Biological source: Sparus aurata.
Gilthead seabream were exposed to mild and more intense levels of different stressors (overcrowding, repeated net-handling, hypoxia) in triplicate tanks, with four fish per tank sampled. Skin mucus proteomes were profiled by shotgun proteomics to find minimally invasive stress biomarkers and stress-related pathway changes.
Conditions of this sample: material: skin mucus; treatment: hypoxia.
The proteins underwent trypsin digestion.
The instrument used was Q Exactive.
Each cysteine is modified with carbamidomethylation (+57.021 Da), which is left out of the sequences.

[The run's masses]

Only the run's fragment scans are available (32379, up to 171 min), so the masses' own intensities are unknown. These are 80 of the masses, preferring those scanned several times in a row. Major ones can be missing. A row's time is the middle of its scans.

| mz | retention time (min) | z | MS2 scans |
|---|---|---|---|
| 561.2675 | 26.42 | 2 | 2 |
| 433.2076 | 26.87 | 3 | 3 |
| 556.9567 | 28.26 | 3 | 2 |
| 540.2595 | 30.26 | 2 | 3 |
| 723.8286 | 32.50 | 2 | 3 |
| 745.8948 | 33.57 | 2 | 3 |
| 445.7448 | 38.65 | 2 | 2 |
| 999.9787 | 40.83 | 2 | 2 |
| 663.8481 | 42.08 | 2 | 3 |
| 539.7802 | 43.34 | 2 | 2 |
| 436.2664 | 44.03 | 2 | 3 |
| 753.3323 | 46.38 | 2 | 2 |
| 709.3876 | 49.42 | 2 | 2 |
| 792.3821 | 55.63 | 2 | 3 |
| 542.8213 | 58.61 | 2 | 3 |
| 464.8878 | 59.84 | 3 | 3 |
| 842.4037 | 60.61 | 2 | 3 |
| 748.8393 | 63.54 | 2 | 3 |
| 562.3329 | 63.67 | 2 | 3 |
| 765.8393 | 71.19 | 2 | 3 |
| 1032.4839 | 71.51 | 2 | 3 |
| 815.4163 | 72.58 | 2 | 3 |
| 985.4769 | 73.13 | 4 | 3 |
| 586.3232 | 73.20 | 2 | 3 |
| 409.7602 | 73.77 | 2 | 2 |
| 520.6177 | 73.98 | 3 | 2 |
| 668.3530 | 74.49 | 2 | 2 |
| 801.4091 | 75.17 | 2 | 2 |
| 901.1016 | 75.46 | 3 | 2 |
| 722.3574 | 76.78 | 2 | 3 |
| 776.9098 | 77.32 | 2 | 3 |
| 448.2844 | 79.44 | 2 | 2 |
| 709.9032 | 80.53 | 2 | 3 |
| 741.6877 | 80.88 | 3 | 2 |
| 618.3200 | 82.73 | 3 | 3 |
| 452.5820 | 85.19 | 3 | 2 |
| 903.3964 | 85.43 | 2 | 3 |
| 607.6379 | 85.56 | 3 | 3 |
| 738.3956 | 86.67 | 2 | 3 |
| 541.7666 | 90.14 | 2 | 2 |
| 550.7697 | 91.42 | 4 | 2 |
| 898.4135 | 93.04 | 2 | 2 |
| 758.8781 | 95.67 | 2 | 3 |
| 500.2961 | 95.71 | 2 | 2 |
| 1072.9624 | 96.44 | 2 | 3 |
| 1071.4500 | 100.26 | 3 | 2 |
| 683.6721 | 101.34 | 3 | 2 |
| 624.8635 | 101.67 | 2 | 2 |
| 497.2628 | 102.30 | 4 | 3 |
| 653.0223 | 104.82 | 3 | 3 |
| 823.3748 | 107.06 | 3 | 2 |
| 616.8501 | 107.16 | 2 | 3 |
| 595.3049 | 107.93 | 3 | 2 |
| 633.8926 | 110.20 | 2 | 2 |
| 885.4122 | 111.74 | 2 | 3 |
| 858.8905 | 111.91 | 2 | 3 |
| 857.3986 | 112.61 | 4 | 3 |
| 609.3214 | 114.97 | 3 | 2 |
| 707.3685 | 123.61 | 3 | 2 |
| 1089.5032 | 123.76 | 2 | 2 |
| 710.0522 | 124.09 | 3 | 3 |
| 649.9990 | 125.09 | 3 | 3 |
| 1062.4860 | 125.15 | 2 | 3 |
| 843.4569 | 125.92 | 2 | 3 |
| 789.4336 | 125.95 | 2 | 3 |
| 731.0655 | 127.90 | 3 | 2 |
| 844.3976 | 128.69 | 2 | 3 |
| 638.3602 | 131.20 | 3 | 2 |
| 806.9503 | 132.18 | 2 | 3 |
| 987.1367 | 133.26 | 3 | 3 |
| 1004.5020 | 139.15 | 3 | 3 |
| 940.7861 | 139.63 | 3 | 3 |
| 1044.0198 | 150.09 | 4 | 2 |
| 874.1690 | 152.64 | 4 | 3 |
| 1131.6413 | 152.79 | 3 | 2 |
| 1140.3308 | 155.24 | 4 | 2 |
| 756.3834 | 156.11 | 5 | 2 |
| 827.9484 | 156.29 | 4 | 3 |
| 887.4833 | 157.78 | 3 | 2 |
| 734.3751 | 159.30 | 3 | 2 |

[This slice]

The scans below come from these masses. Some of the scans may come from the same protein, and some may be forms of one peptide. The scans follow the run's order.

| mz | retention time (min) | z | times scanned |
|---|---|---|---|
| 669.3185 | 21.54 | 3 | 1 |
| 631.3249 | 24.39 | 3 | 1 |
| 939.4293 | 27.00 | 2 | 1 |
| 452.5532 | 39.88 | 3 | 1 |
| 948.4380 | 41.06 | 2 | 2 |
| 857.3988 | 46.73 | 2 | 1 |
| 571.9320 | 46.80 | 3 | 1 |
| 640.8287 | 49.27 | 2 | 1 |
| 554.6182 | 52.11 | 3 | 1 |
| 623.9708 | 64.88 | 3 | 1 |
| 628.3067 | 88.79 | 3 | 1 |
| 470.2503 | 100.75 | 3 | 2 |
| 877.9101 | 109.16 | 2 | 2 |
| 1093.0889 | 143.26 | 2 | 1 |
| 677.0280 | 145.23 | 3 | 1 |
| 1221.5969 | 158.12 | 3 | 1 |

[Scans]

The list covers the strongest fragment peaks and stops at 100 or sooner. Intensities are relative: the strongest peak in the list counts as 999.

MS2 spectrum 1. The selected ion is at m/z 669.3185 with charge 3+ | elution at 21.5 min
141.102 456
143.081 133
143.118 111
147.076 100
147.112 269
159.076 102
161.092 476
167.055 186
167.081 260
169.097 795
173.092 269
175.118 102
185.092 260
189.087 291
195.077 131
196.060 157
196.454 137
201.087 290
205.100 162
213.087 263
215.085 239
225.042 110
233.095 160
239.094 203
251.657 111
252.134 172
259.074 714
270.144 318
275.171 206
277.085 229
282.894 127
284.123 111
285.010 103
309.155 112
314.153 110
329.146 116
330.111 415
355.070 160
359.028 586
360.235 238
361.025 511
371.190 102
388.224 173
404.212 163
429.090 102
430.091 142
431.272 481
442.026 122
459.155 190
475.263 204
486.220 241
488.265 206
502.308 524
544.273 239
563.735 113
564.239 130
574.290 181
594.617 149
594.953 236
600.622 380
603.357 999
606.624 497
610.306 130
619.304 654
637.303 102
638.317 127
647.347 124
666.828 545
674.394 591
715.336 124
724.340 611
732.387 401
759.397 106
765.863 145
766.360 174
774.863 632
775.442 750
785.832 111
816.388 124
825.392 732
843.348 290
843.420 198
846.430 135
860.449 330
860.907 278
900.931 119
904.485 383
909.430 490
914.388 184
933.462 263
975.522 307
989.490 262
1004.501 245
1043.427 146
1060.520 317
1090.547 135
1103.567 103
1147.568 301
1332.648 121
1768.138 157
Identified fragments:
* 147.112 = y(1) +K
* 360.235 = y(3) +GR
* 431.272 = y(4) +A
* 502.308 = y(5) +A
* 251.657 = y(5)(2+)
* 603.357 = y(6) +T
* 674.394 = y(7) +A
* 775.442 = y(8) +T
* 388.224 = y(8)(2+)
* 904.485 = y(9) +E
* 975.522 = y(10) +A
* 488.265 = y(10)(2+)
* 1090.547 = y(11) +D
* 1147.568 = y(12) +G
* 574.290 = y(12)(2+)
* 638.317 = y(14)(2+) +GA
* 1332.648 = y(15) +G
* 666.828 = y(15)(2+)
* 724.340 = y(16)(2+) +D
* 774.863 = y(17)(2+) +T
* 825.392 = y(18)(2+) +T
* 860.907 = y(19)(2+) +A
* 909.430 = y(20)(2+) +P
* 606.624 = y(20)(3+)
* 189.087 = b(2) +TS
* 715.336 = y(16)-18(2+)
* 765.863 = y(17)-18(2+)
* 816.388 = y(18)-18(2+)
* 161.092 = a(2)
* 141.102 = int(PA-28)
* 143.081 = int(AA)
* 167.081 = int(SP-18)
* 169.097 = int(PA)
* 173.092 = int(AT)
* 185.092 = int(SP)
* 201.087 = int(AE)
* 252.134 = int(PAT-18)
* 270.144 = int(PAT)
* 371.190 = int(PATT)
* 486.220 = int(PATTD)
* 766.360 = y(17)-18(2+) isotope
Peptide call: TSPATTDGGAGDAETATAAGRK (confidence 99%)
From: Apoptotic chromatin condensation inducer 1b (acin1b, A0A671UR52)

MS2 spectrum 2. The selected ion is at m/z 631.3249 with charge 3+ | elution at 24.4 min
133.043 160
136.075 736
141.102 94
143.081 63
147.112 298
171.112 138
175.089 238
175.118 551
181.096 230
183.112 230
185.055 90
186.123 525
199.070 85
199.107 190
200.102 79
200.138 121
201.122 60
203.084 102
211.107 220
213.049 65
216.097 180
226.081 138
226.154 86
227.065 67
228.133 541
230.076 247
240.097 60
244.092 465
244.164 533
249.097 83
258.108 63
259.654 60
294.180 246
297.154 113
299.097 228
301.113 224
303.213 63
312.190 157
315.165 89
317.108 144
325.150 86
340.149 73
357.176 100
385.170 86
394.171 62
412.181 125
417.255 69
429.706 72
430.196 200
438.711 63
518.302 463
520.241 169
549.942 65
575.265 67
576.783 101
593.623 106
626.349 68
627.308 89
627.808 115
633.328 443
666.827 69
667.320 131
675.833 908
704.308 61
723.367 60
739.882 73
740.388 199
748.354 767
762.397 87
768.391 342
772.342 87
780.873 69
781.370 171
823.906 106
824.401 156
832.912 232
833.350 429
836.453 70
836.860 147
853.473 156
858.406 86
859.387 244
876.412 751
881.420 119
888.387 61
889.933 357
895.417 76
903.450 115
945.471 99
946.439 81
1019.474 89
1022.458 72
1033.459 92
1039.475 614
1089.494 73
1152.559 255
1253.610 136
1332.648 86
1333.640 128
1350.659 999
Identified fragments:
* 175.118 = y(1) +R
* 303.213 = y(2) +K
* 417.255 = y(3) +N
* 518.302 = y(4) +T
* 259.654 = y(4)(2+)
* 633.328 = y(5) +D
* 748.354 = y(6) +D
* 876.412 = y(7) +Q
* 438.711 = y(7)(2+)
* 1039.475 = y(8) +Y
* 520.241 = y(8)(2+)
* 1152.559 = y(9) +L
* 576.783 = y(9)(2+)
* 1253.610 = y(10) +T
* 627.308 = y(10)(2+)
* 1350.659 = y(11) +P
* 675.833 = y(11)(2+)
* 739.882 = y(12)(2+) +K
* 768.391 = y(13)(2+) +G
* 832.912 = y(14)(2+) +E
* 889.933 = y(15)(2+) +N
* 593.623 = y(15)(3+)
* 228.133 = b(2) +IN
* 357.176 = b(3) +E
* 740.388 = b(7)
* 853.473 = b(8) +L
* 858.406 = y(7)-18
* 859.387 = y(7)-17
* 429.706 = y(7)-18(2+)
* 430.196 = y(7)-17(2+)
* 1022.458 = y(8)-17
* 1332.648 = y(11)-18
* 1333.640 = y(11)-17
* 666.827 = y(11)-18(2+)
* 667.320 = y(11)-17(2+)
* 823.906 = y(14)-18(2+)
* 824.401 = y(14)-17(2+)
* 881.420 = y(15)-17(2+)
* 211.107 = b(2)-17
* 340.149 = b(3)-17
* 723.367 = b(7)-17
* 836.453 = b(8)-17
* 200.138 = a(2)
* 171.112 = int(PT-28)
* 181.096 = int(PT-18)
* 186.123 = int(GK)
* 199.107 = int(PT)
* 216.097 = int(TN)
* 226.081 = int(NE-18)
* 226.154 = int(KP)
* 244.092 = int(NE)
* 294.180 = int(PTL-18)
* 297.154 = int(EGK-18)
* 301.113 = int(NEG)
* 312.190 = int(PTL)
* 315.165 = int(EGK)
* 136.075 = imm(Y)
* 627.808 = y(10)(2+) isotope
Peptide call: INEGKPTLYQDDTNKR (confidence 99%)
From: Periplakin (PPL, A0A671V0I1)

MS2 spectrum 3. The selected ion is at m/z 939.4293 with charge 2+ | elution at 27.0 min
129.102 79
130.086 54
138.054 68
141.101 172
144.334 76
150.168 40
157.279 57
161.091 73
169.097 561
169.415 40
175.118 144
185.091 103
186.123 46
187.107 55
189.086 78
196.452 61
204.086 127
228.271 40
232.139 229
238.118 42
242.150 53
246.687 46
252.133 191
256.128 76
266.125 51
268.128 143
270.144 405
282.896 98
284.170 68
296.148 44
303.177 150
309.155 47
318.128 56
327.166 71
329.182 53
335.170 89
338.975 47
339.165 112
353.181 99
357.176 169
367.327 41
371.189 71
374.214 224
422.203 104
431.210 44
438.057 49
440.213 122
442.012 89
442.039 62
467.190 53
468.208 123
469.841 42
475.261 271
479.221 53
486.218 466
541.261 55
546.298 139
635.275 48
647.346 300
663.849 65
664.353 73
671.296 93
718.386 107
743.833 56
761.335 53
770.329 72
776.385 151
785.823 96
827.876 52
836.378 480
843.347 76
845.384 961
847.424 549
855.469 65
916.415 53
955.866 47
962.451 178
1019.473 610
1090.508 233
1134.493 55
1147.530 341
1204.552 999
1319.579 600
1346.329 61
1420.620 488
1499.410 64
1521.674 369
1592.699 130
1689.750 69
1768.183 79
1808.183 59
Relative to scan 1, this peptide measures about 128.09 Da lighter. The peaks in common include scan 1's b(2). Moved by the same mass: scan 1's y(3) to 232.139 (y(2) here), y(4) to 303.177 (y(3) here), y(5) to 374.214 (y(4) here), y(6) to 475.261 (y(5) here), y(7) to 546.298 (y(6) here).
Identified fragments:
* 175.118 = y(1) +R
* 232.139 = y(2) +G
* 303.177 = y(3) +A
* 374.214 = y(4) +A
* 475.261 = y(5) +T
* 546.298 = y(6) +A
* 647.346 = y(7) +T
* 776.385 = y(8) +E
* 847.424 = y(9) +A
* 962.451 = y(10) +D
* 1019.473 = y(11) +G
* 1090.508 = y(12) +A
* 1147.530 = y(13) +G
* 1204.552 = y(14) +G
* 1319.579 = y(15) +D
* 1420.620 = y(16) +T
* 1521.674 = y(17) +T
* 761.335 = y(17)(2+)
* 1592.699 = y(18) +A
* 1689.750 = y(19) +P
* 845.384 = y(19)(2+)
* 189.086 = b(2) +TS
* 357.176 = b(4) +PA
* 836.378 = y(19)-18(2+)
* 268.128 = b(3)-18
* 339.165 = b(4)-18
* 440.213 = b(5)-18
* 541.261 = b(6)-18
* 770.329 = b(9)-18
* 161.091 = a(2)
* 329.182 = a(4)
* 141.101 = int(PA-28)
* 169.097 = int(PA)
* 185.091 = int(SP)
* 238.118 = int(SPA-18)
* 252.133 = int(PAT-18)
* 256.128 = int(SPA)
* 270.144 = int(PAT)
* 318.128 = int(TTD)
* 371.189 = int(PATT)
* 486.218 = int(PATTD)
Peptide call: TSPATTDGGAGDAETATAAGR (confidence 99%)
From: Apoptotic chromatin condensation inducer 1b (acin1b, A0A671UR52)

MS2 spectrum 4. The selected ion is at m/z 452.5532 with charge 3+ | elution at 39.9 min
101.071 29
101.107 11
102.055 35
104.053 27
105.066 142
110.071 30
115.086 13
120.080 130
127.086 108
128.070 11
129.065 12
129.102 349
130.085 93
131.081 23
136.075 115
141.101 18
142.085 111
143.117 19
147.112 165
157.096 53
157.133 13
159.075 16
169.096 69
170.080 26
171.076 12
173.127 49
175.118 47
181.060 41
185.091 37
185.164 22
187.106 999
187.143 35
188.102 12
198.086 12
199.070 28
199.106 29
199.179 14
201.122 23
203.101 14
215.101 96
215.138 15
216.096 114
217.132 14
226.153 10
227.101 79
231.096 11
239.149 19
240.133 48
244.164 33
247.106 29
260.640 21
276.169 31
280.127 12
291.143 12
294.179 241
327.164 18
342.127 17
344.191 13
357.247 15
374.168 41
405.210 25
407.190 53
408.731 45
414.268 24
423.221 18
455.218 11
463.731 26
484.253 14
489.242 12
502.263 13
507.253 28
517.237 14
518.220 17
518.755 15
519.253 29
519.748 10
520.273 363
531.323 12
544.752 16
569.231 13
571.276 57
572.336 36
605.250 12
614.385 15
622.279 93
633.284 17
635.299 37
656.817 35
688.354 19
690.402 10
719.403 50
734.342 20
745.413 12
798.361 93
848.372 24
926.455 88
Identified fragments:
* 147.112 = y(1) +K
* 294.179 = y(2) +F
* 423.221 = y(3) +E
* 520.273 = y(4) +P
* 260.640 = y(4)(2+)
* 635.299 = y(5) +D
* 798.361 = y(6) +Y
* 926.455 = y(7) +K
* 463.731 = y(7)(2+)
* 571.276 = y(9)(2+) +SQ
* 215.101 = b(2) +DV
* 129.102 = y(1)-18
* 130.085 = y(1)-17
* 276.169 = y(2)-18
* 405.210 = y(3)-18
* 502.263 = y(4)-18
* 455.218 = y(7)-17(2+)
* 518.755 = y(8)-18(2+)
* 187.106 = a(2)
* 188.102 = int(SQ-28)
* 198.086 = int(SQ-18)
* 199.106 = int(PE-28)
* 216.096 = int(SQ)
* 227.101 = int(PE)
* 342.127 = int(DPE)
* 344.191 = int(SQK)
* 374.168 = int(PEF)
* 407.190 = int(KYD)
* 507.253 = int(SQKY)
* 101.071 = imm(Q)
* 101.107 = imm(K)
* 102.055 = imm(E)
* 120.080 = imm(F)
* 136.075 = imm(Y)
Peptide call: DVSQKYDPEFK (confidence 99%)
From: Periplakin (PPL, A0A671V0I1)

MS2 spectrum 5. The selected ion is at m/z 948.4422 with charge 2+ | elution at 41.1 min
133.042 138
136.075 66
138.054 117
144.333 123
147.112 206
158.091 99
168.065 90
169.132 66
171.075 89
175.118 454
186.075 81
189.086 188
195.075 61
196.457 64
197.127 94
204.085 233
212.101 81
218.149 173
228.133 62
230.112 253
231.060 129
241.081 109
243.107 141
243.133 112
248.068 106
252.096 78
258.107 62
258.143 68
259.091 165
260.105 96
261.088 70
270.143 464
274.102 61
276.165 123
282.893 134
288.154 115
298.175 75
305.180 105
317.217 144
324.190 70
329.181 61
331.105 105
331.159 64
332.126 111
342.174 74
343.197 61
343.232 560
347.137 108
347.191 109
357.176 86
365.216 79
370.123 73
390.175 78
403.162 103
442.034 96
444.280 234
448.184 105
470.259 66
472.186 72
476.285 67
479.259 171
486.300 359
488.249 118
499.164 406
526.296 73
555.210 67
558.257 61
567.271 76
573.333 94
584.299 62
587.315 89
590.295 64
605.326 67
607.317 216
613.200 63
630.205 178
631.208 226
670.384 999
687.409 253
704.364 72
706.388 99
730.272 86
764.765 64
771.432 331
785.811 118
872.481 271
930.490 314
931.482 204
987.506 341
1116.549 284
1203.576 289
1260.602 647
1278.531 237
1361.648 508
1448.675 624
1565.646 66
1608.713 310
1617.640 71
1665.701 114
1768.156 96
Identified fragments:
* 175.118 = y(1) +R
* 276.165 = y(2) +T
* 486.300 = y(4) +PI
* 573.333 = y(5) +S
* 670.384 = y(6) +P
* 771.432 = y(7) +T
* 872.481 = y(8) +T
* 987.506 = y(9) +D
* 1116.549 = y(10) +E
* 1203.576 = y(11) +S
* 1260.602 = y(12) +G
* 1361.648 = y(13) +T
* 1448.675 = y(14) +S
* 1608.713 = y(15) +C
* 189.086 = b(2) +TS
* 288.154 = b(3) +V
* 448.184 = b(4) +C
* 158.091 = y(1)-17
* 171.075 = b(2)-18
* 270.143 = b(3)-18
* 248.068 = int(CS)
* 260.105 = int(VC)
* 274.102 = int(GSE)
* 298.175 = int(SPI)
* 347.137 = int(SVC)
* 133.042 = imm(C(cam))
Peptide call: TSVCSTGSEDTTPSPITR (confidence 90%)
From: SAM and SH3 domain containing 3 (SASH3, A0A671W359)

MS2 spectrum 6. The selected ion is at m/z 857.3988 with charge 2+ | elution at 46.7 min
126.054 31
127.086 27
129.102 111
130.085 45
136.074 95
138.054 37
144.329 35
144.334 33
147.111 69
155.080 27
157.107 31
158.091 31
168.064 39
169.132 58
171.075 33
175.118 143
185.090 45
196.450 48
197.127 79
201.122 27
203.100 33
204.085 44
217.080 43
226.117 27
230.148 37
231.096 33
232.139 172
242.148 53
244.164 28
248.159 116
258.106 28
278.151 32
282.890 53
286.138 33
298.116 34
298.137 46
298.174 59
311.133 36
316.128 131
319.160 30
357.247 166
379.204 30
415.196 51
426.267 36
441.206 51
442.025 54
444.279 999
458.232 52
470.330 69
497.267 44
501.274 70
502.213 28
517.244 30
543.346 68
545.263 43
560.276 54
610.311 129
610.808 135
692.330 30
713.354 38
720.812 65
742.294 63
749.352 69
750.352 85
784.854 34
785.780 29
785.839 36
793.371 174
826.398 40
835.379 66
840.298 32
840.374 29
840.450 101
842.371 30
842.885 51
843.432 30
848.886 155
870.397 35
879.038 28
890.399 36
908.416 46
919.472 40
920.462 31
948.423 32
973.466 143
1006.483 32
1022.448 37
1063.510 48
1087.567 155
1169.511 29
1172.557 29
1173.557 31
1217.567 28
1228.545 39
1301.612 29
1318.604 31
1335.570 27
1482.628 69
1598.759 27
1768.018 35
Identified fragments:
* 175.118 = y(1) +R
* 232.139 = y(2) +G
* 458.232 = y(4) +PE
* 545.263 = y(5) +S
* 692.330 = y(6) +F
* 793.371 = y(7) +T
* 1006.483 = y(9) +VN
* 1063.510 = y(10) +G
* 610.311 = y(11)(2+) +R
* 749.352 = y(13)(2+) +YD
* 217.080 = b(2) +SE
* 1022.448 = b(9)
* 1169.511 = b(10) +F
* 1482.628 = b(13) +SPE
* 157.107 = y(1)-18
* 158.091 = y(1)-17
* 441.206 = y(4)-17
* 890.399 = y(8)-17
* 1335.570 = b(12)-18
* 848.886 = parent-17(2+)
* 136.074 = imm(Y)
* 610.808 = y(11)(2+) isotope
Peptide call: SEYDRGVNTFSPEGR (confidence 99%)
From: Proteasome subunit alpha type (PSMA5, A0A2R2YUM3)

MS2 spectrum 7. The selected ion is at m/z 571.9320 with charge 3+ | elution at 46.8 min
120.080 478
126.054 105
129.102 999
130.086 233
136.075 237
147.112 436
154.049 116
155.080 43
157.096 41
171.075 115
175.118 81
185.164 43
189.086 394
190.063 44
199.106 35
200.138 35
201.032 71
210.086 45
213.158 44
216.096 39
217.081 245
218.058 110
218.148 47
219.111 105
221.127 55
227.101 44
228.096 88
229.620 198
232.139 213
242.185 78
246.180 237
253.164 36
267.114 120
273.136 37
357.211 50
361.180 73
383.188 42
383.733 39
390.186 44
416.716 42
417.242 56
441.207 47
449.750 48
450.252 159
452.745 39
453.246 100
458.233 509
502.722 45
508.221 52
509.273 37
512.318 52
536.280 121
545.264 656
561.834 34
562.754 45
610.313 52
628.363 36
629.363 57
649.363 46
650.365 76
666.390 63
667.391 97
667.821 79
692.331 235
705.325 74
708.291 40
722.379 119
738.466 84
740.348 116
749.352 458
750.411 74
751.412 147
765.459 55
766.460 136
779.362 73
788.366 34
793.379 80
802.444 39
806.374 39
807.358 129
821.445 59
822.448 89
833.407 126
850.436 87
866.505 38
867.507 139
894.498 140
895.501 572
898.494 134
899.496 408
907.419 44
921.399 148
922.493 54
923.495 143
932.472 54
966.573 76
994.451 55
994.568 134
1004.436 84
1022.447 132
Same neutral mass as scan 6, in a different charge state and at about the same time. Shared peaks include that scan's y(1), y(2), y(4), y(5), y(6), y(7), y(11)(2+) and y(13)(2+).
Identified fragments:
* 175.118 = y(1) +R
* 232.139 = y(2) +G
* 361.180 = y(3) +E
* 458.233 = y(4) +P
* 229.620 = y(4)(2+)
* 545.264 = y(5) +S
* 273.136 = y(5)(2+)
* 692.331 = y(6) +F
* 793.379 = y(7) +T
* 907.419 = y(8) +N
* 610.313 = y(11)(2+) +RGV
* 667.821 = y(12)(2+) +D
* 749.352 = y(13)(2+) +Y
* 217.081 = b(2) +SE
* 708.291 = b(6)
* 807.358 = b(7) +V
* 921.399 = b(8) +N
* 1022.447 = b(9) +T
* 441.207 = y(4)-17
* 740.348 = y(13)-18(2+)
* 1004.436 = b(9)-18
* 502.722 = b(9)-18(2+)
* 189.086 = a(2)
* 779.362 = a(7)
* 994.451 = a(9)
* 120.080 = imm(F)
* 136.075 = imm(Y)
Peptide call: SEYDRGVNTFSPEGR (confidence 99%)
From: Proteasome subunit alpha type (PSMA5, A0A2R2YUM3)

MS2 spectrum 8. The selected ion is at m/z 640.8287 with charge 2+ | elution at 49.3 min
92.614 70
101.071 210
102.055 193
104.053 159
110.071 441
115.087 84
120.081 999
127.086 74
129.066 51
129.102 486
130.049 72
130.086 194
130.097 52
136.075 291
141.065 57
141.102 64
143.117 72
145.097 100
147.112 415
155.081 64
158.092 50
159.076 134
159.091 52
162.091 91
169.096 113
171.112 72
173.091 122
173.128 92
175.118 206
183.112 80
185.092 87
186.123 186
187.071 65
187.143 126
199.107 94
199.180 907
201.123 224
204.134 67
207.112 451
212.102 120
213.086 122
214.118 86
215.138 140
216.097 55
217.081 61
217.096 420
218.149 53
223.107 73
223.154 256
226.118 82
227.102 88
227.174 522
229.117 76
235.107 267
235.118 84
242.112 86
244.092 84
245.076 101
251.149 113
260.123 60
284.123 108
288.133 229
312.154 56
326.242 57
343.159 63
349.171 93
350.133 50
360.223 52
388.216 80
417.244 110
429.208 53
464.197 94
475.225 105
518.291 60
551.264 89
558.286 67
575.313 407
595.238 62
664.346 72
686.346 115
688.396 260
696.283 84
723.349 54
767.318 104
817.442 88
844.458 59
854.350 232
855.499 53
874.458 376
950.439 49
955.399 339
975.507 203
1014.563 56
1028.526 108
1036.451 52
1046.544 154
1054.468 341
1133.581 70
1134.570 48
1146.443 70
Identified fragments:
* 147.112 = y(1) +K
* 360.223 = y(3) +NV
* 417.244 = y(4) +G
* 518.291 = y(5) +T
* 575.313 = y(6) +G
* 688.396 = y(7) +L
* 817.442 = y(8) +E
* 874.458 = y(9) +G
* 975.507 = y(10) +T
* 1046.544 = y(11) +A
* 1133.581 = y(12) +S
* 235.107 = b(2) +FS
* 129.102 = y(1)-18
* 130.086 = y(1)-17
* 558.286 = y(6)-17
* 1028.526 = y(11)-18
* 217.096 = b(2)-18
* 288.133 = b(3)-18
* 207.112 = a(2)
* 216.097 = int(GTG)
* 242.112 = int(SAT-18)
* 260.123 = int(SAT)
* 102.055 = imm(E)
* 120.081 = imm(F)
Peptide call: FSATGELGTGNVK (confidence 99%)
From: DNA sliding clamp PCNA (PCNA, A0A0E3EKM2)

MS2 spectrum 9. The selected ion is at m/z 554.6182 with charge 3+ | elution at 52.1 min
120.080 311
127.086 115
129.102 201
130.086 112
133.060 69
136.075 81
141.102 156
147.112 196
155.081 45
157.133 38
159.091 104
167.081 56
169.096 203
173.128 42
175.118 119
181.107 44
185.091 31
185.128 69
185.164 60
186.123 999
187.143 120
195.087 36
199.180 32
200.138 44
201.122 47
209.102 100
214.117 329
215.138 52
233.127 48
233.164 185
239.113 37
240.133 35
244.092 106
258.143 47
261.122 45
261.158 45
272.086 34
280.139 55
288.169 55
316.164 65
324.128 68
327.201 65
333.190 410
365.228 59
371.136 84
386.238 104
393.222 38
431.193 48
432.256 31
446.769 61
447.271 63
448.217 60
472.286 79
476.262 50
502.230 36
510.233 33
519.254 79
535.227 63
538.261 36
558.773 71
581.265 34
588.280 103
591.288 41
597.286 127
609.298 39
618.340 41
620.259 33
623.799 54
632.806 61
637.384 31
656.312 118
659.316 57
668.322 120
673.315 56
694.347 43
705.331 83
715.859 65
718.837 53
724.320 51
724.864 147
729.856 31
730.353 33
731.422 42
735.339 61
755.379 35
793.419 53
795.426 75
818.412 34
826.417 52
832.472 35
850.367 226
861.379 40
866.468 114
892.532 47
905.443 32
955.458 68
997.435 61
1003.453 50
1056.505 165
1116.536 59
Identified fragments:
* 147.112 = y(1) +K
* 333.190 = y(2) +W
* 448.217 = y(3) +D
* 519.254 = y(4) +A
* 656.312 = y(5) +H
* 755.379 = y(6) +V
* 826.417 = y(7) +A
* 955.458 = y(8) +E
* 1056.505 = y(9) +T
* 597.286 = y(10)(2+) +H
* 632.806 = y(11)(2+) +A
* 668.322 = y(12)(2+) +A
* 724.864 = y(13)(2+) +I
* 214.117 = b(2) +NV
* 327.201 = b(3) +I
* 129.102 = y(1)-18
* 130.086 = y(1)-17
* 316.164 = y(2)-17
* 431.193 = y(3)-17
* 502.230 = y(4)-17
* 588.280 = y(10)-18(2+)
* 623.799 = y(11)-18(2+)
* 659.316 = y(12)-18(2+)
* 715.859 = y(13)-18(2+)
* 818.412 = b(8)-18
* 186.123 = a(2)
* 157.133 = int(IA-28)
* 181.107 = int(AH-28)
* 185.128 = int(IA)
* 209.102 = int(AH)
* 239.113 = int(HT)
* 280.139 = int(AAH)
* 324.128 = int(HAD)
* 393.222 = int(IAAH)
* 159.091 = imm(W)
Peptide call: NVIAAHTEAVHADWK (confidence 99%)
From: Periplakin (PPL, A0A671V0I1)

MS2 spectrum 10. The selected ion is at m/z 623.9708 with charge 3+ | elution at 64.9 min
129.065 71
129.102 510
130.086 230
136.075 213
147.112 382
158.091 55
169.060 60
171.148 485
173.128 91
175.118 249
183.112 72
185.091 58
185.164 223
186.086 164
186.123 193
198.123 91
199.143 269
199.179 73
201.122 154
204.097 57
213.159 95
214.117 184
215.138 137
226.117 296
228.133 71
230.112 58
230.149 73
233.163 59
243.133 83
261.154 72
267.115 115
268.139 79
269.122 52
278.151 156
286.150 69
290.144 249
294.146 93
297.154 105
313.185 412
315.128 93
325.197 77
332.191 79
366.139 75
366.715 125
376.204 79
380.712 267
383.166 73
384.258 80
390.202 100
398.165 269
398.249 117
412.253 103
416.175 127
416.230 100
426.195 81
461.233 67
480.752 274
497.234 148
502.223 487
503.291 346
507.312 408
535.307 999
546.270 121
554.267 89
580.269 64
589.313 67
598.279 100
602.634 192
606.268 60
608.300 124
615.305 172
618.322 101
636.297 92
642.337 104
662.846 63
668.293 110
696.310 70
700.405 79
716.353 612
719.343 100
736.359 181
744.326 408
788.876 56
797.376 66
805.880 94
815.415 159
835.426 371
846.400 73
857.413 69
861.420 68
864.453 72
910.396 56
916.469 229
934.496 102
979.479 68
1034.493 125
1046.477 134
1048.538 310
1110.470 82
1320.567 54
Identified fragments:
* 147.112 = y(1) +K
* 294.146 = y(2) +M[+15.9949]
* 269.122 = y(4)(2+) +QD
* 910.396 = y(7) +MIE
* 1110.470 = y(9) +AE
* 668.293 = y(11)(2+) +PQ
* 398.249 = b(3) +RLQ
* 535.307 = b(4) +H
* 380.712 = b(6)(2+) +PQ
* 416.230 = b(7)(2+) +A
* 480.752 = b(8)(2+) +E
* 546.270 = b(9)(2+) +M
* 788.876 = b(13)(2+)
* 129.102 = y(1)-18
* 130.086 = y(1)-17
* 230.149 = y(2)-64
* 846.400 = y(7)-64
* 1046.477 = y(9)-64
* 636.297 = y(11)-64(2+)
* 507.312 = a(4)
* 602.634 = parent-64(3+)
Peptide call: RLQHPQAEMIEQDM[+15.9949]K (confidence 70%) / RLQHPQAEM[+15.9949]IEQDMK (confidence 30%)
Too few site-determining ions to place the modification firmly.
From: Periplakin (PPL, A0A671V0I1)

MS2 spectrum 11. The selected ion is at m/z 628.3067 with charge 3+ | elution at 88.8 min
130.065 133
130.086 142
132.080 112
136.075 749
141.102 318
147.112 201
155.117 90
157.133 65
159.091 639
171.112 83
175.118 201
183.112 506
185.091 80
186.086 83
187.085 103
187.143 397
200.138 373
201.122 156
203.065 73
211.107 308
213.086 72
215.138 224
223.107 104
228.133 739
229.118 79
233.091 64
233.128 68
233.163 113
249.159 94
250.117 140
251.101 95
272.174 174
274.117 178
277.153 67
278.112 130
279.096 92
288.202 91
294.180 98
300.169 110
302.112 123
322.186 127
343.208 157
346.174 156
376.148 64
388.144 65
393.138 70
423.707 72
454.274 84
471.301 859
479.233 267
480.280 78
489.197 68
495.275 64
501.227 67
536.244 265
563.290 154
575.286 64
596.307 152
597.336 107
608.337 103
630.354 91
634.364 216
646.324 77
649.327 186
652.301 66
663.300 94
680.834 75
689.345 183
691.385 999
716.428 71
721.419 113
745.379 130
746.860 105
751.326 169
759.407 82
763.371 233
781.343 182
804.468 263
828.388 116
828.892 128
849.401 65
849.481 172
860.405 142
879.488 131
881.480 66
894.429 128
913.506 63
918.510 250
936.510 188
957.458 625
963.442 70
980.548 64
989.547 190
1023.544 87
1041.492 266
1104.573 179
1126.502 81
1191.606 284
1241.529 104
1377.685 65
Identified fragments:
* 147.112 = y(1) +K
* 471.301 = y(4) +PAR
* 634.364 = y(5) +Y
* 691.385 = y(6) +G
* 804.468 = y(7) +L
* 918.510 = y(8) +N
* 989.547 = y(9) +A
* 495.275 = y(9)(2+)
* 1104.573 = y(10) +D
* 1191.606 = y(11) +S
* 596.307 = y(11)(2+)
* 1377.685 = y(12) +W
* 689.345 = y(12)(2+)
* 746.860 = y(13)(2+) +D
* 828.388 = y(14)(2+) +Y
* 228.133 = b(2) +LN
* 130.086 = y(1)-17
* 454.274 = y(4)-17
* 680.834 = y(12)-17(2+)
* 211.107 = b(2)-17
* 489.197 = b(4)-17
* 200.138 = a(2)
* 171.112 = int(LG)
* 186.086 = int(AN)
* 203.065 = int(SD)
* 250.117 = int(NY-28)
* 251.101 = int(YD-28)
* 274.117 = int(WS)
* 278.112 = int(NY)
* 279.096 = int(YD)
* 302.112 = int(DW)
* 388.144 = int(SDAN)
* 393.138 = int(NYD)
* 136.075 = imm(Y)
* 159.091 = imm(W)
* 828.892 = y(14)(2+) isotope
Peptide call: LNYDWSDANLGYPARK (confidence 99%)
From: Periplakin (PPL, A0A671V0I1)

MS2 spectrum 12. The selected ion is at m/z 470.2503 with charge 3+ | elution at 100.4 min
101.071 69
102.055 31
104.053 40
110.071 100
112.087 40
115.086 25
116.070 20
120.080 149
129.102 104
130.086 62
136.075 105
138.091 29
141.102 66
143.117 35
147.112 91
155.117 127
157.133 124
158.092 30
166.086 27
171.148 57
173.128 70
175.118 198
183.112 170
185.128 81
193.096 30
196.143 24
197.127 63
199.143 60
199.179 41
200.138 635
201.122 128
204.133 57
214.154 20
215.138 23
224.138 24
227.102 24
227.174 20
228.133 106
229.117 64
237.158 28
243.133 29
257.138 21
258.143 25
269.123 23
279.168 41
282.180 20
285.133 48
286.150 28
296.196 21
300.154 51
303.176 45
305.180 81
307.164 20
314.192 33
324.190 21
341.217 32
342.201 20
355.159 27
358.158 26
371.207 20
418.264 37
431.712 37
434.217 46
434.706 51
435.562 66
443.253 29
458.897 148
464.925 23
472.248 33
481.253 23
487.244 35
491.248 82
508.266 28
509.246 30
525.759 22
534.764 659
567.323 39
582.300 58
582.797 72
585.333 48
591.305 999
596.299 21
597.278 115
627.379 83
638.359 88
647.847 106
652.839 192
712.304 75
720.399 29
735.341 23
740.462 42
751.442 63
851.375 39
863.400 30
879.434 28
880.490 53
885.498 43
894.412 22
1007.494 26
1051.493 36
Identified fragments:
* 175.118 = y(1) +R
* 303.176 = y(2) +Q
* 434.217 = y(3) +M
* 597.278 = y(4) +Y
* 712.304 = y(5) +D
* 434.706 = y(6)(2+) +R
* 491.248 = y(7)(2+) +L
* 534.764 = y(8)(2+) +S
* 591.305 = y(9)(2+) +L
* 647.847 = y(10)(2+) +L
* 228.133 = b(2) +NL
* 341.217 = b(3) +L
* 158.092 = y(1)-17
* 286.150 = y(2)-17
* 851.375 = y(6)-17
* 1051.493 = y(8)-17
* 525.759 = y(8)-18(2+)
* 582.300 = y(9)-18(2+)
* 582.797 = y(9)-17(2+)
* 324.190 = b(3)-17
* 200.138 = a(2)
* 173.128 = int(LS-28)
* 183.112 = int(LS-18)
* 199.179 = int(LL-28)
* 201.122 = int(LS)
* 227.174 = int(LL)
* 472.248 = int(SLRD)
* 101.071 = imm(Q)
* 104.053 = imm(M)
* 112.087 = imm(R-17)
* 136.075 = imm(Y)
Peptide call: NLLSLRDYMQR (confidence 99%)
From: Periplakin (PPL, A0A671V0I1)
Another precursor seems to contribute: LALDIEIATYRK (3+), giving y(1) 147.112, b(2) 185.128, y(4) 567.323, y(5) 638.359, y(6) 751.442, y(7) 880.490

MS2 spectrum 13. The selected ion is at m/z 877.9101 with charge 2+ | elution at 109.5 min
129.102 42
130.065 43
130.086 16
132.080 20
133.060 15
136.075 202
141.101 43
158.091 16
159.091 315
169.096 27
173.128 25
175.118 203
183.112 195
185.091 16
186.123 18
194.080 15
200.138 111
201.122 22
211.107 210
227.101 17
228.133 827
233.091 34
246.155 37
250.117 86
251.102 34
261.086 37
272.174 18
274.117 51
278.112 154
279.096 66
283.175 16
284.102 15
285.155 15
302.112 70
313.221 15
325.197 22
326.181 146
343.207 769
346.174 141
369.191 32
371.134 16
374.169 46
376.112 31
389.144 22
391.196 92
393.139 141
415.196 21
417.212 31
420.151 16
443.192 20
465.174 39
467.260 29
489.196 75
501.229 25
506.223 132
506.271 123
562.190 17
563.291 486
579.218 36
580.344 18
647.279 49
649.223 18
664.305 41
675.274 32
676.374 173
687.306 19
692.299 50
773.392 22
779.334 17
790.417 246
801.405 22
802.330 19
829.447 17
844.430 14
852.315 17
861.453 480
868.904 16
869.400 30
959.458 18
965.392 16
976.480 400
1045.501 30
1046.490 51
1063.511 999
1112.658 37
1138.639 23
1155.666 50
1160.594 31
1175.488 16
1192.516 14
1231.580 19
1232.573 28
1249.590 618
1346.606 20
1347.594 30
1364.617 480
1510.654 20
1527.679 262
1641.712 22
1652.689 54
Relative to scan 11, this peptide measures about 128.09 Da lighter. The peaks in common include that scan's b(2). Moved by the same mass: that scan's y(4) to 343.207 (y(3) here), y(5) to 506.271 (y(4) here), y(6) to 563.291 (y(5) here), y(7) to 676.374 (y(6) here), y(8) to 790.417 (y(7) here).
Identified fragments:
* 175.118 = y(1) +R
* 246.155 = y(2) +A
* 343.207 = y(3) +P
* 506.271 = y(4) +Y
* 563.291 = y(5) +G
* 676.374 = y(6) +L
* 790.417 = y(7) +N
* 861.453 = y(8) +A
* 976.480 = y(9) +D
* 1063.511 = y(10) +S
* 1249.590 = y(11) +W
* 1364.617 = y(12) +D
* 1527.679 = y(13) +Y
* 1641.712 = y(14) +N
* 228.133 = b(2) +LN
* 391.196 = b(3) +Y
* 506.223 = b(4) +D
* 692.299 = b(5) +W
* 779.334 = b(6) +S
* 965.392 = b(8) +DA
* 1192.516 = b(10) +NL
* 158.091 = y(1)-17
* 325.197 = y(3)-18
* 326.181 = y(3)-17
* 773.392 = y(7)-17
* 844.430 = y(8)-17
* 959.458 = y(9)-17
* 1045.501 = y(10)-18
* 1046.490 = y(10)-17
* 1231.580 = y(11)-18
* 1232.573 = y(11)-17
* 1346.606 = y(12)-18
* 1347.594 = y(12)-17
* 1510.654 = y(13)-17
* 211.107 = b(2)-17
* 374.169 = b(3)-17
* 489.196 = b(4)-17
* 675.274 = b(5)-17
* 1175.488 = b(10)-17
* 200.138 = a(2)
* 664.305 = a(5)
* 868.904 = parent-18(2+)
* 869.400 = parent-17(2+)
* 141.101 = int(PA-28)
* 169.096 = int(PA)
* 250.117 = int(NY-28)
* 251.102 = int(YD-28)
* 274.117 = int(WS)
* 278.112 = int(NY)
* 279.096 = int(YD)
* 285.155 = int(NLG)
* 302.112 = int(DW)
* 371.134 = int(DWS-18)
* 389.144 = int(DWS)
* 393.139 = int(NYD)
* 465.174 = int(YDW)
* 579.218 = int(NYDW)
* 136.075 = imm(Y)
* 159.091 = imm(W)
Peptide call: LNYDWSDANLGYPAR (confidence 99%)
From: Periplakin (PPL, A0A671V0I1)

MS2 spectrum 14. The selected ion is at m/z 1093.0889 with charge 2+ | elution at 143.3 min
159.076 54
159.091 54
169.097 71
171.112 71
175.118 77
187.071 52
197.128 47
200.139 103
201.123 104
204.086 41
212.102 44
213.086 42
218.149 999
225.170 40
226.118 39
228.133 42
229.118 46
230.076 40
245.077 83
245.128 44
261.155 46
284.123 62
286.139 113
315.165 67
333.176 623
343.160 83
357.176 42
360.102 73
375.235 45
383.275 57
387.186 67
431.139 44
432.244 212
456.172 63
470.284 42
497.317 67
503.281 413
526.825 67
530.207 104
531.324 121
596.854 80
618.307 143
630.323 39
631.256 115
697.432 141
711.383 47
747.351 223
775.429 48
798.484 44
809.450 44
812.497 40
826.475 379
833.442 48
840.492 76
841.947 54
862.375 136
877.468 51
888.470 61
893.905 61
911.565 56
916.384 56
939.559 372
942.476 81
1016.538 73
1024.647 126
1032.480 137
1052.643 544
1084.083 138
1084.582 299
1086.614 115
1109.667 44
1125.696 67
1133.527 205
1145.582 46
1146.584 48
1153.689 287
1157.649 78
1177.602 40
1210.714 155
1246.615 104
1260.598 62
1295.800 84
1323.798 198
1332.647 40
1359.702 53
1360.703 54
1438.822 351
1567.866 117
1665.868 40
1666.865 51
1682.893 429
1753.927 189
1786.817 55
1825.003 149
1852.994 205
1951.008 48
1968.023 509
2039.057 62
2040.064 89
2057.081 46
Identified fragments:
* 218.149 = y(2) +AK
* 333.176 = y(3) +D
* 432.244 = y(4) +V
* 503.281 = y(5) +A
* 618.307 = y(6) +D
* 747.351 = y(7) +E
* 862.375 = y(8) +D
* 1032.480 = y(10) +GL
* 1133.527 = y(11) +T
* 1246.615 = y(12) +L
* 1359.702 = y(13) +L
* 383.275 = b(3) +RIL
* 497.317 = b(4) +N
* 697.432 = b(6) +SL
* 826.475 = b(7) +E
* 939.559 = b(8) +L
* 1052.643 = b(9) +L
* 1153.689 = b(10) +T
* 1210.714 = b(11) +G
* 1323.798 = b(12) +L
* 1438.822 = b(13) +D
* 1567.866 = b(14) +E
* 1682.893 = b(15) +D
* 841.947 = b(15)(2+)
* 1753.927 = b(16) +A
* 877.468 = b(16)(2+)
* 1852.994 = b(17) +V
* 1968.023 = b(18) +D
* 2039.057 = b(19) +A
* 200.139 = y(2)-18
* 201.123 = y(2)-17
* 315.165 = y(3)-18
* 809.450 = b(7)-17
* 596.854 = b(11)-18(2+)
* 775.429 = b(14)-18(2+)
* 1665.868 = b(15)-17
* 833.442 = b(15)-17(2+)
* 1951.008 = b(18)-17
* 798.484 = a(7)
* 911.565 = a(8)
* 1024.647 = a(9)
* 1125.696 = a(10)
* 1295.800 = a(12)
* 1825.003 = a(17)
* 1084.083 = parent-18(2+)
* 1084.582 = parent-17(2+)
* 159.076 = int(TG)
* 171.112 = int(GL)
* 187.071 = int(DA)
* 228.133 = int(LN)
* 229.118 = int(LD)
* 245.077 = int(DE)
* 286.139 = int(GLD)
* 357.176 = int(AVDA)
* 360.102 = int(DED)
* 387.186 = int(TGLD)
* 431.139 = int(DEDA)
* 1360.703 = y(13) isotope
* 1666.865 = b(15)-17 isotope
* 2040.064 = b(19) isotope
Peptide call: RILNSLELLTGLDEDAVDAK (confidence 99%)
From: Periplakin (PPL, A0A671V0I1)

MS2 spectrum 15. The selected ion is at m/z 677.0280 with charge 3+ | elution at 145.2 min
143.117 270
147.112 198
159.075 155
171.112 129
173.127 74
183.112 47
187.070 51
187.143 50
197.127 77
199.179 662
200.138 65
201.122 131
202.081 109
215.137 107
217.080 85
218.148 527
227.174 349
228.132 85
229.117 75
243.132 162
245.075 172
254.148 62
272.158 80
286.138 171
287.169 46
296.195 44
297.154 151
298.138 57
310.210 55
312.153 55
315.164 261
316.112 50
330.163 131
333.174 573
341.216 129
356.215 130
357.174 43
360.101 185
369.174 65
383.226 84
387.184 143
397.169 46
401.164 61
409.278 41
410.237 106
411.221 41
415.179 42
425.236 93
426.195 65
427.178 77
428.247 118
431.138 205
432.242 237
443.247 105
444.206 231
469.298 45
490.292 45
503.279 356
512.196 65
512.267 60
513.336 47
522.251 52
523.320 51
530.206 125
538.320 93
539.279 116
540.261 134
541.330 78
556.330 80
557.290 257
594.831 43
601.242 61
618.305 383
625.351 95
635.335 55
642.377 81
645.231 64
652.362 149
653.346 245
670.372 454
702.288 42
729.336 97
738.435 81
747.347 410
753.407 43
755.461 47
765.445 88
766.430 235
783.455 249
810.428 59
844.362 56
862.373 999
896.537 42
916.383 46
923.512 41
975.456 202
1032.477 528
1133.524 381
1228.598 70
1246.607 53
Relative to scan 14, the neutral mass is about 156.10 Da lighter. Recurring here: that scan's y(4), y(5), y(6), y(7), y(8), y(10), y(11) and y(12). Moved by the same mass: scan 14's b(3) to 227.174 (b(2) here), b(4) to 341.216 (b(3) here), b(6) to 541.330 (b(5) here), b(7) to 670.372 (b(6) here), b(8) to 783.455 (b(7) here).
Identified fragments:
* 147.112 = y(1) +K
* 218.148 = y(2) +A
* 333.174 = y(3) +D
* 432.242 = y(4) +V
* 503.279 = y(5) +A
* 618.305 = y(6) +D
* 747.347 = y(7) +E
* 862.373 = y(8) +D
* 975.456 = y(9) +L
* 1032.477 = y(10) +G
* 1133.524 = y(11) +T
* 1246.607 = y(12) +L
* 227.174 = b(2) +IL
* 341.216 = b(3) +N
* 428.247 = b(4) +S
* 541.330 = b(5) +L
* 670.372 = b(6) +E
* 783.455 = b(7) +L
* 896.537 = b(8) +L
* 200.138 = y(2)-18
* 201.122 = y(2)-17
* 315.164 = y(3)-18
* 729.336 = y(7)-18
* 844.362 = y(8)-18
* 1228.598 = y(12)-18
* 410.237 = b(4)-18
* 411.221 = b(4)-17
* 523.320 = b(5)-18
* 652.362 = b(6)-18
* 653.346 = b(6)-17
* 765.445 = b(7)-18
* 766.430 = b(7)-17
* 199.179 = a(2)
* 513.336 = a(5)
* 642.377 = a(6)
* 755.461 = a(7)
* 143.117 = int(GL-28)
* 159.075 = int(TG)
* 171.112 = int(GL)
* 187.070 = int(DA)
* 187.143 = int(LT-28)
* 197.127 = int(LT-18)
* 202.081 = int(NS)
* 215.137 = int(LT)
* 217.080 = int(DE-28)
* 228.132 = int(LN)
* 229.117 = int(LD)
* 243.132 = int(LE)
* 245.075 = int(DE)
* 254.148 = int(LTG-18)
* 272.158 = int(LTG)
* 286.138 = int(GLD)
* 312.153 = int(SLE-18)
* 316.112 = int(EDA)
* 330.163 = int(SLE)
* 356.215 = int(LEL)
* 357.174 = int(AVDA)
* 360.101 = int(DED)
* 387.184 = int(TGLD)
* 401.164 = int(DAVD)
* 415.179 = int(GLDE)
* 431.138 = int(DEDA)
* 443.247 = int(SLEL)
* 444.206 = int(NSLE)
* 469.298 = int(LELL)
Peptide call: ILNSLELLTGLDEDAVDAK (confidence 99%)
From: Periplakin (PPL, A0A671V0I1)

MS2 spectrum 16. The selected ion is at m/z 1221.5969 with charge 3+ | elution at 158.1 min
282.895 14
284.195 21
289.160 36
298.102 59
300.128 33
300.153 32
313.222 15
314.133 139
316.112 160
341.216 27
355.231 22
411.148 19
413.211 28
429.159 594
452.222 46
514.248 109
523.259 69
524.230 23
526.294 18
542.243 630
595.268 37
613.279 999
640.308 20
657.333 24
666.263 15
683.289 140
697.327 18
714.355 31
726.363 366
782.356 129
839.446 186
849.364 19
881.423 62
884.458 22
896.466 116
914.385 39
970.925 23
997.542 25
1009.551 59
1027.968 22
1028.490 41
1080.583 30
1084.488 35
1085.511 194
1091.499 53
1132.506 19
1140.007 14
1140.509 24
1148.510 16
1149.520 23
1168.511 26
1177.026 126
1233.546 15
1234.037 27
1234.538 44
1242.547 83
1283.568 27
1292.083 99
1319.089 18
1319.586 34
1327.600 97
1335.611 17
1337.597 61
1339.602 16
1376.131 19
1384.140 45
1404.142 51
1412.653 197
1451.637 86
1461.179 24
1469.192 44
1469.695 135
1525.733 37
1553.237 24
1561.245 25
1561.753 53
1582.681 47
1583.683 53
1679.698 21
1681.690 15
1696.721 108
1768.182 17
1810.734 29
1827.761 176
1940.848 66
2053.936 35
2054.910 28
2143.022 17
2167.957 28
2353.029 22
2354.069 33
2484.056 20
Identified fragments: nothing assigned
Peptide call: unknown

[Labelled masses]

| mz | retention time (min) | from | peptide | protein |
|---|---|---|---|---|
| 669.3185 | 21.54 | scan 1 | TSPATTDGGAGDAETATAAGRK | acin1b |
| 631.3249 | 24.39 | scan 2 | INEGKPTLYQDDTNKR | PPL |
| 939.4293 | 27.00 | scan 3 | TSPATTDGGAGDAETATAAGR | acin1b |
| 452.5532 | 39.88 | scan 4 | DVSQKYDPEFK | PPL |
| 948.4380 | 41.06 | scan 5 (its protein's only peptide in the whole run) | TSVCSTGSEDTTPSPITR | SASH3 (rests on one peptide) |
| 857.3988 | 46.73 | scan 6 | SEYDRGVNTFSPEGR | PSMA5 |
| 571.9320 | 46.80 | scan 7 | SEYDRGVNTFSPEGR | PSMA5 |
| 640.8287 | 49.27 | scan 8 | FSATGELGTGNVK | PCNA |
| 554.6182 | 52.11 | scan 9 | NVIAAHTEAVHADWK | PPL |
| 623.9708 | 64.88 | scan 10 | RLQHPQAEMIEQDM[+15.9949]K (site uncertain) | PPL |
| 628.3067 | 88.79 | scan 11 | LNYDWSDANLGYPARK | PPL |
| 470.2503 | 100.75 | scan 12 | NLLSLRDYMQR | PPL |
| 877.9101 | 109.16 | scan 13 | LNYDWSDANLGYPAR | PPL |
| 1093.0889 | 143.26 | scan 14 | RILNSLELLTGLDEDAVDAK | PPL |
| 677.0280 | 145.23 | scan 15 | ILNSLELLTGLDEDAVDAK | PPL |
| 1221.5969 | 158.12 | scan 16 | unlabelled | - |

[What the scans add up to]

- Scans 1 and 3: 2 peptides of Apoptotic chromatin condensation inducer 1b (acin1b, A0A671UR52). These scans cover residues 690-711 of its 1229 residues.
- Scans 2, 4, 9, 10, 11, 12, 13, 14 and 15: 9 peptides of Periplakin (PPL, A0A671V0I1). These scans cover residues 55-104, 207-217, 233-248, 285-299 and 338-348 of its 1758 residues.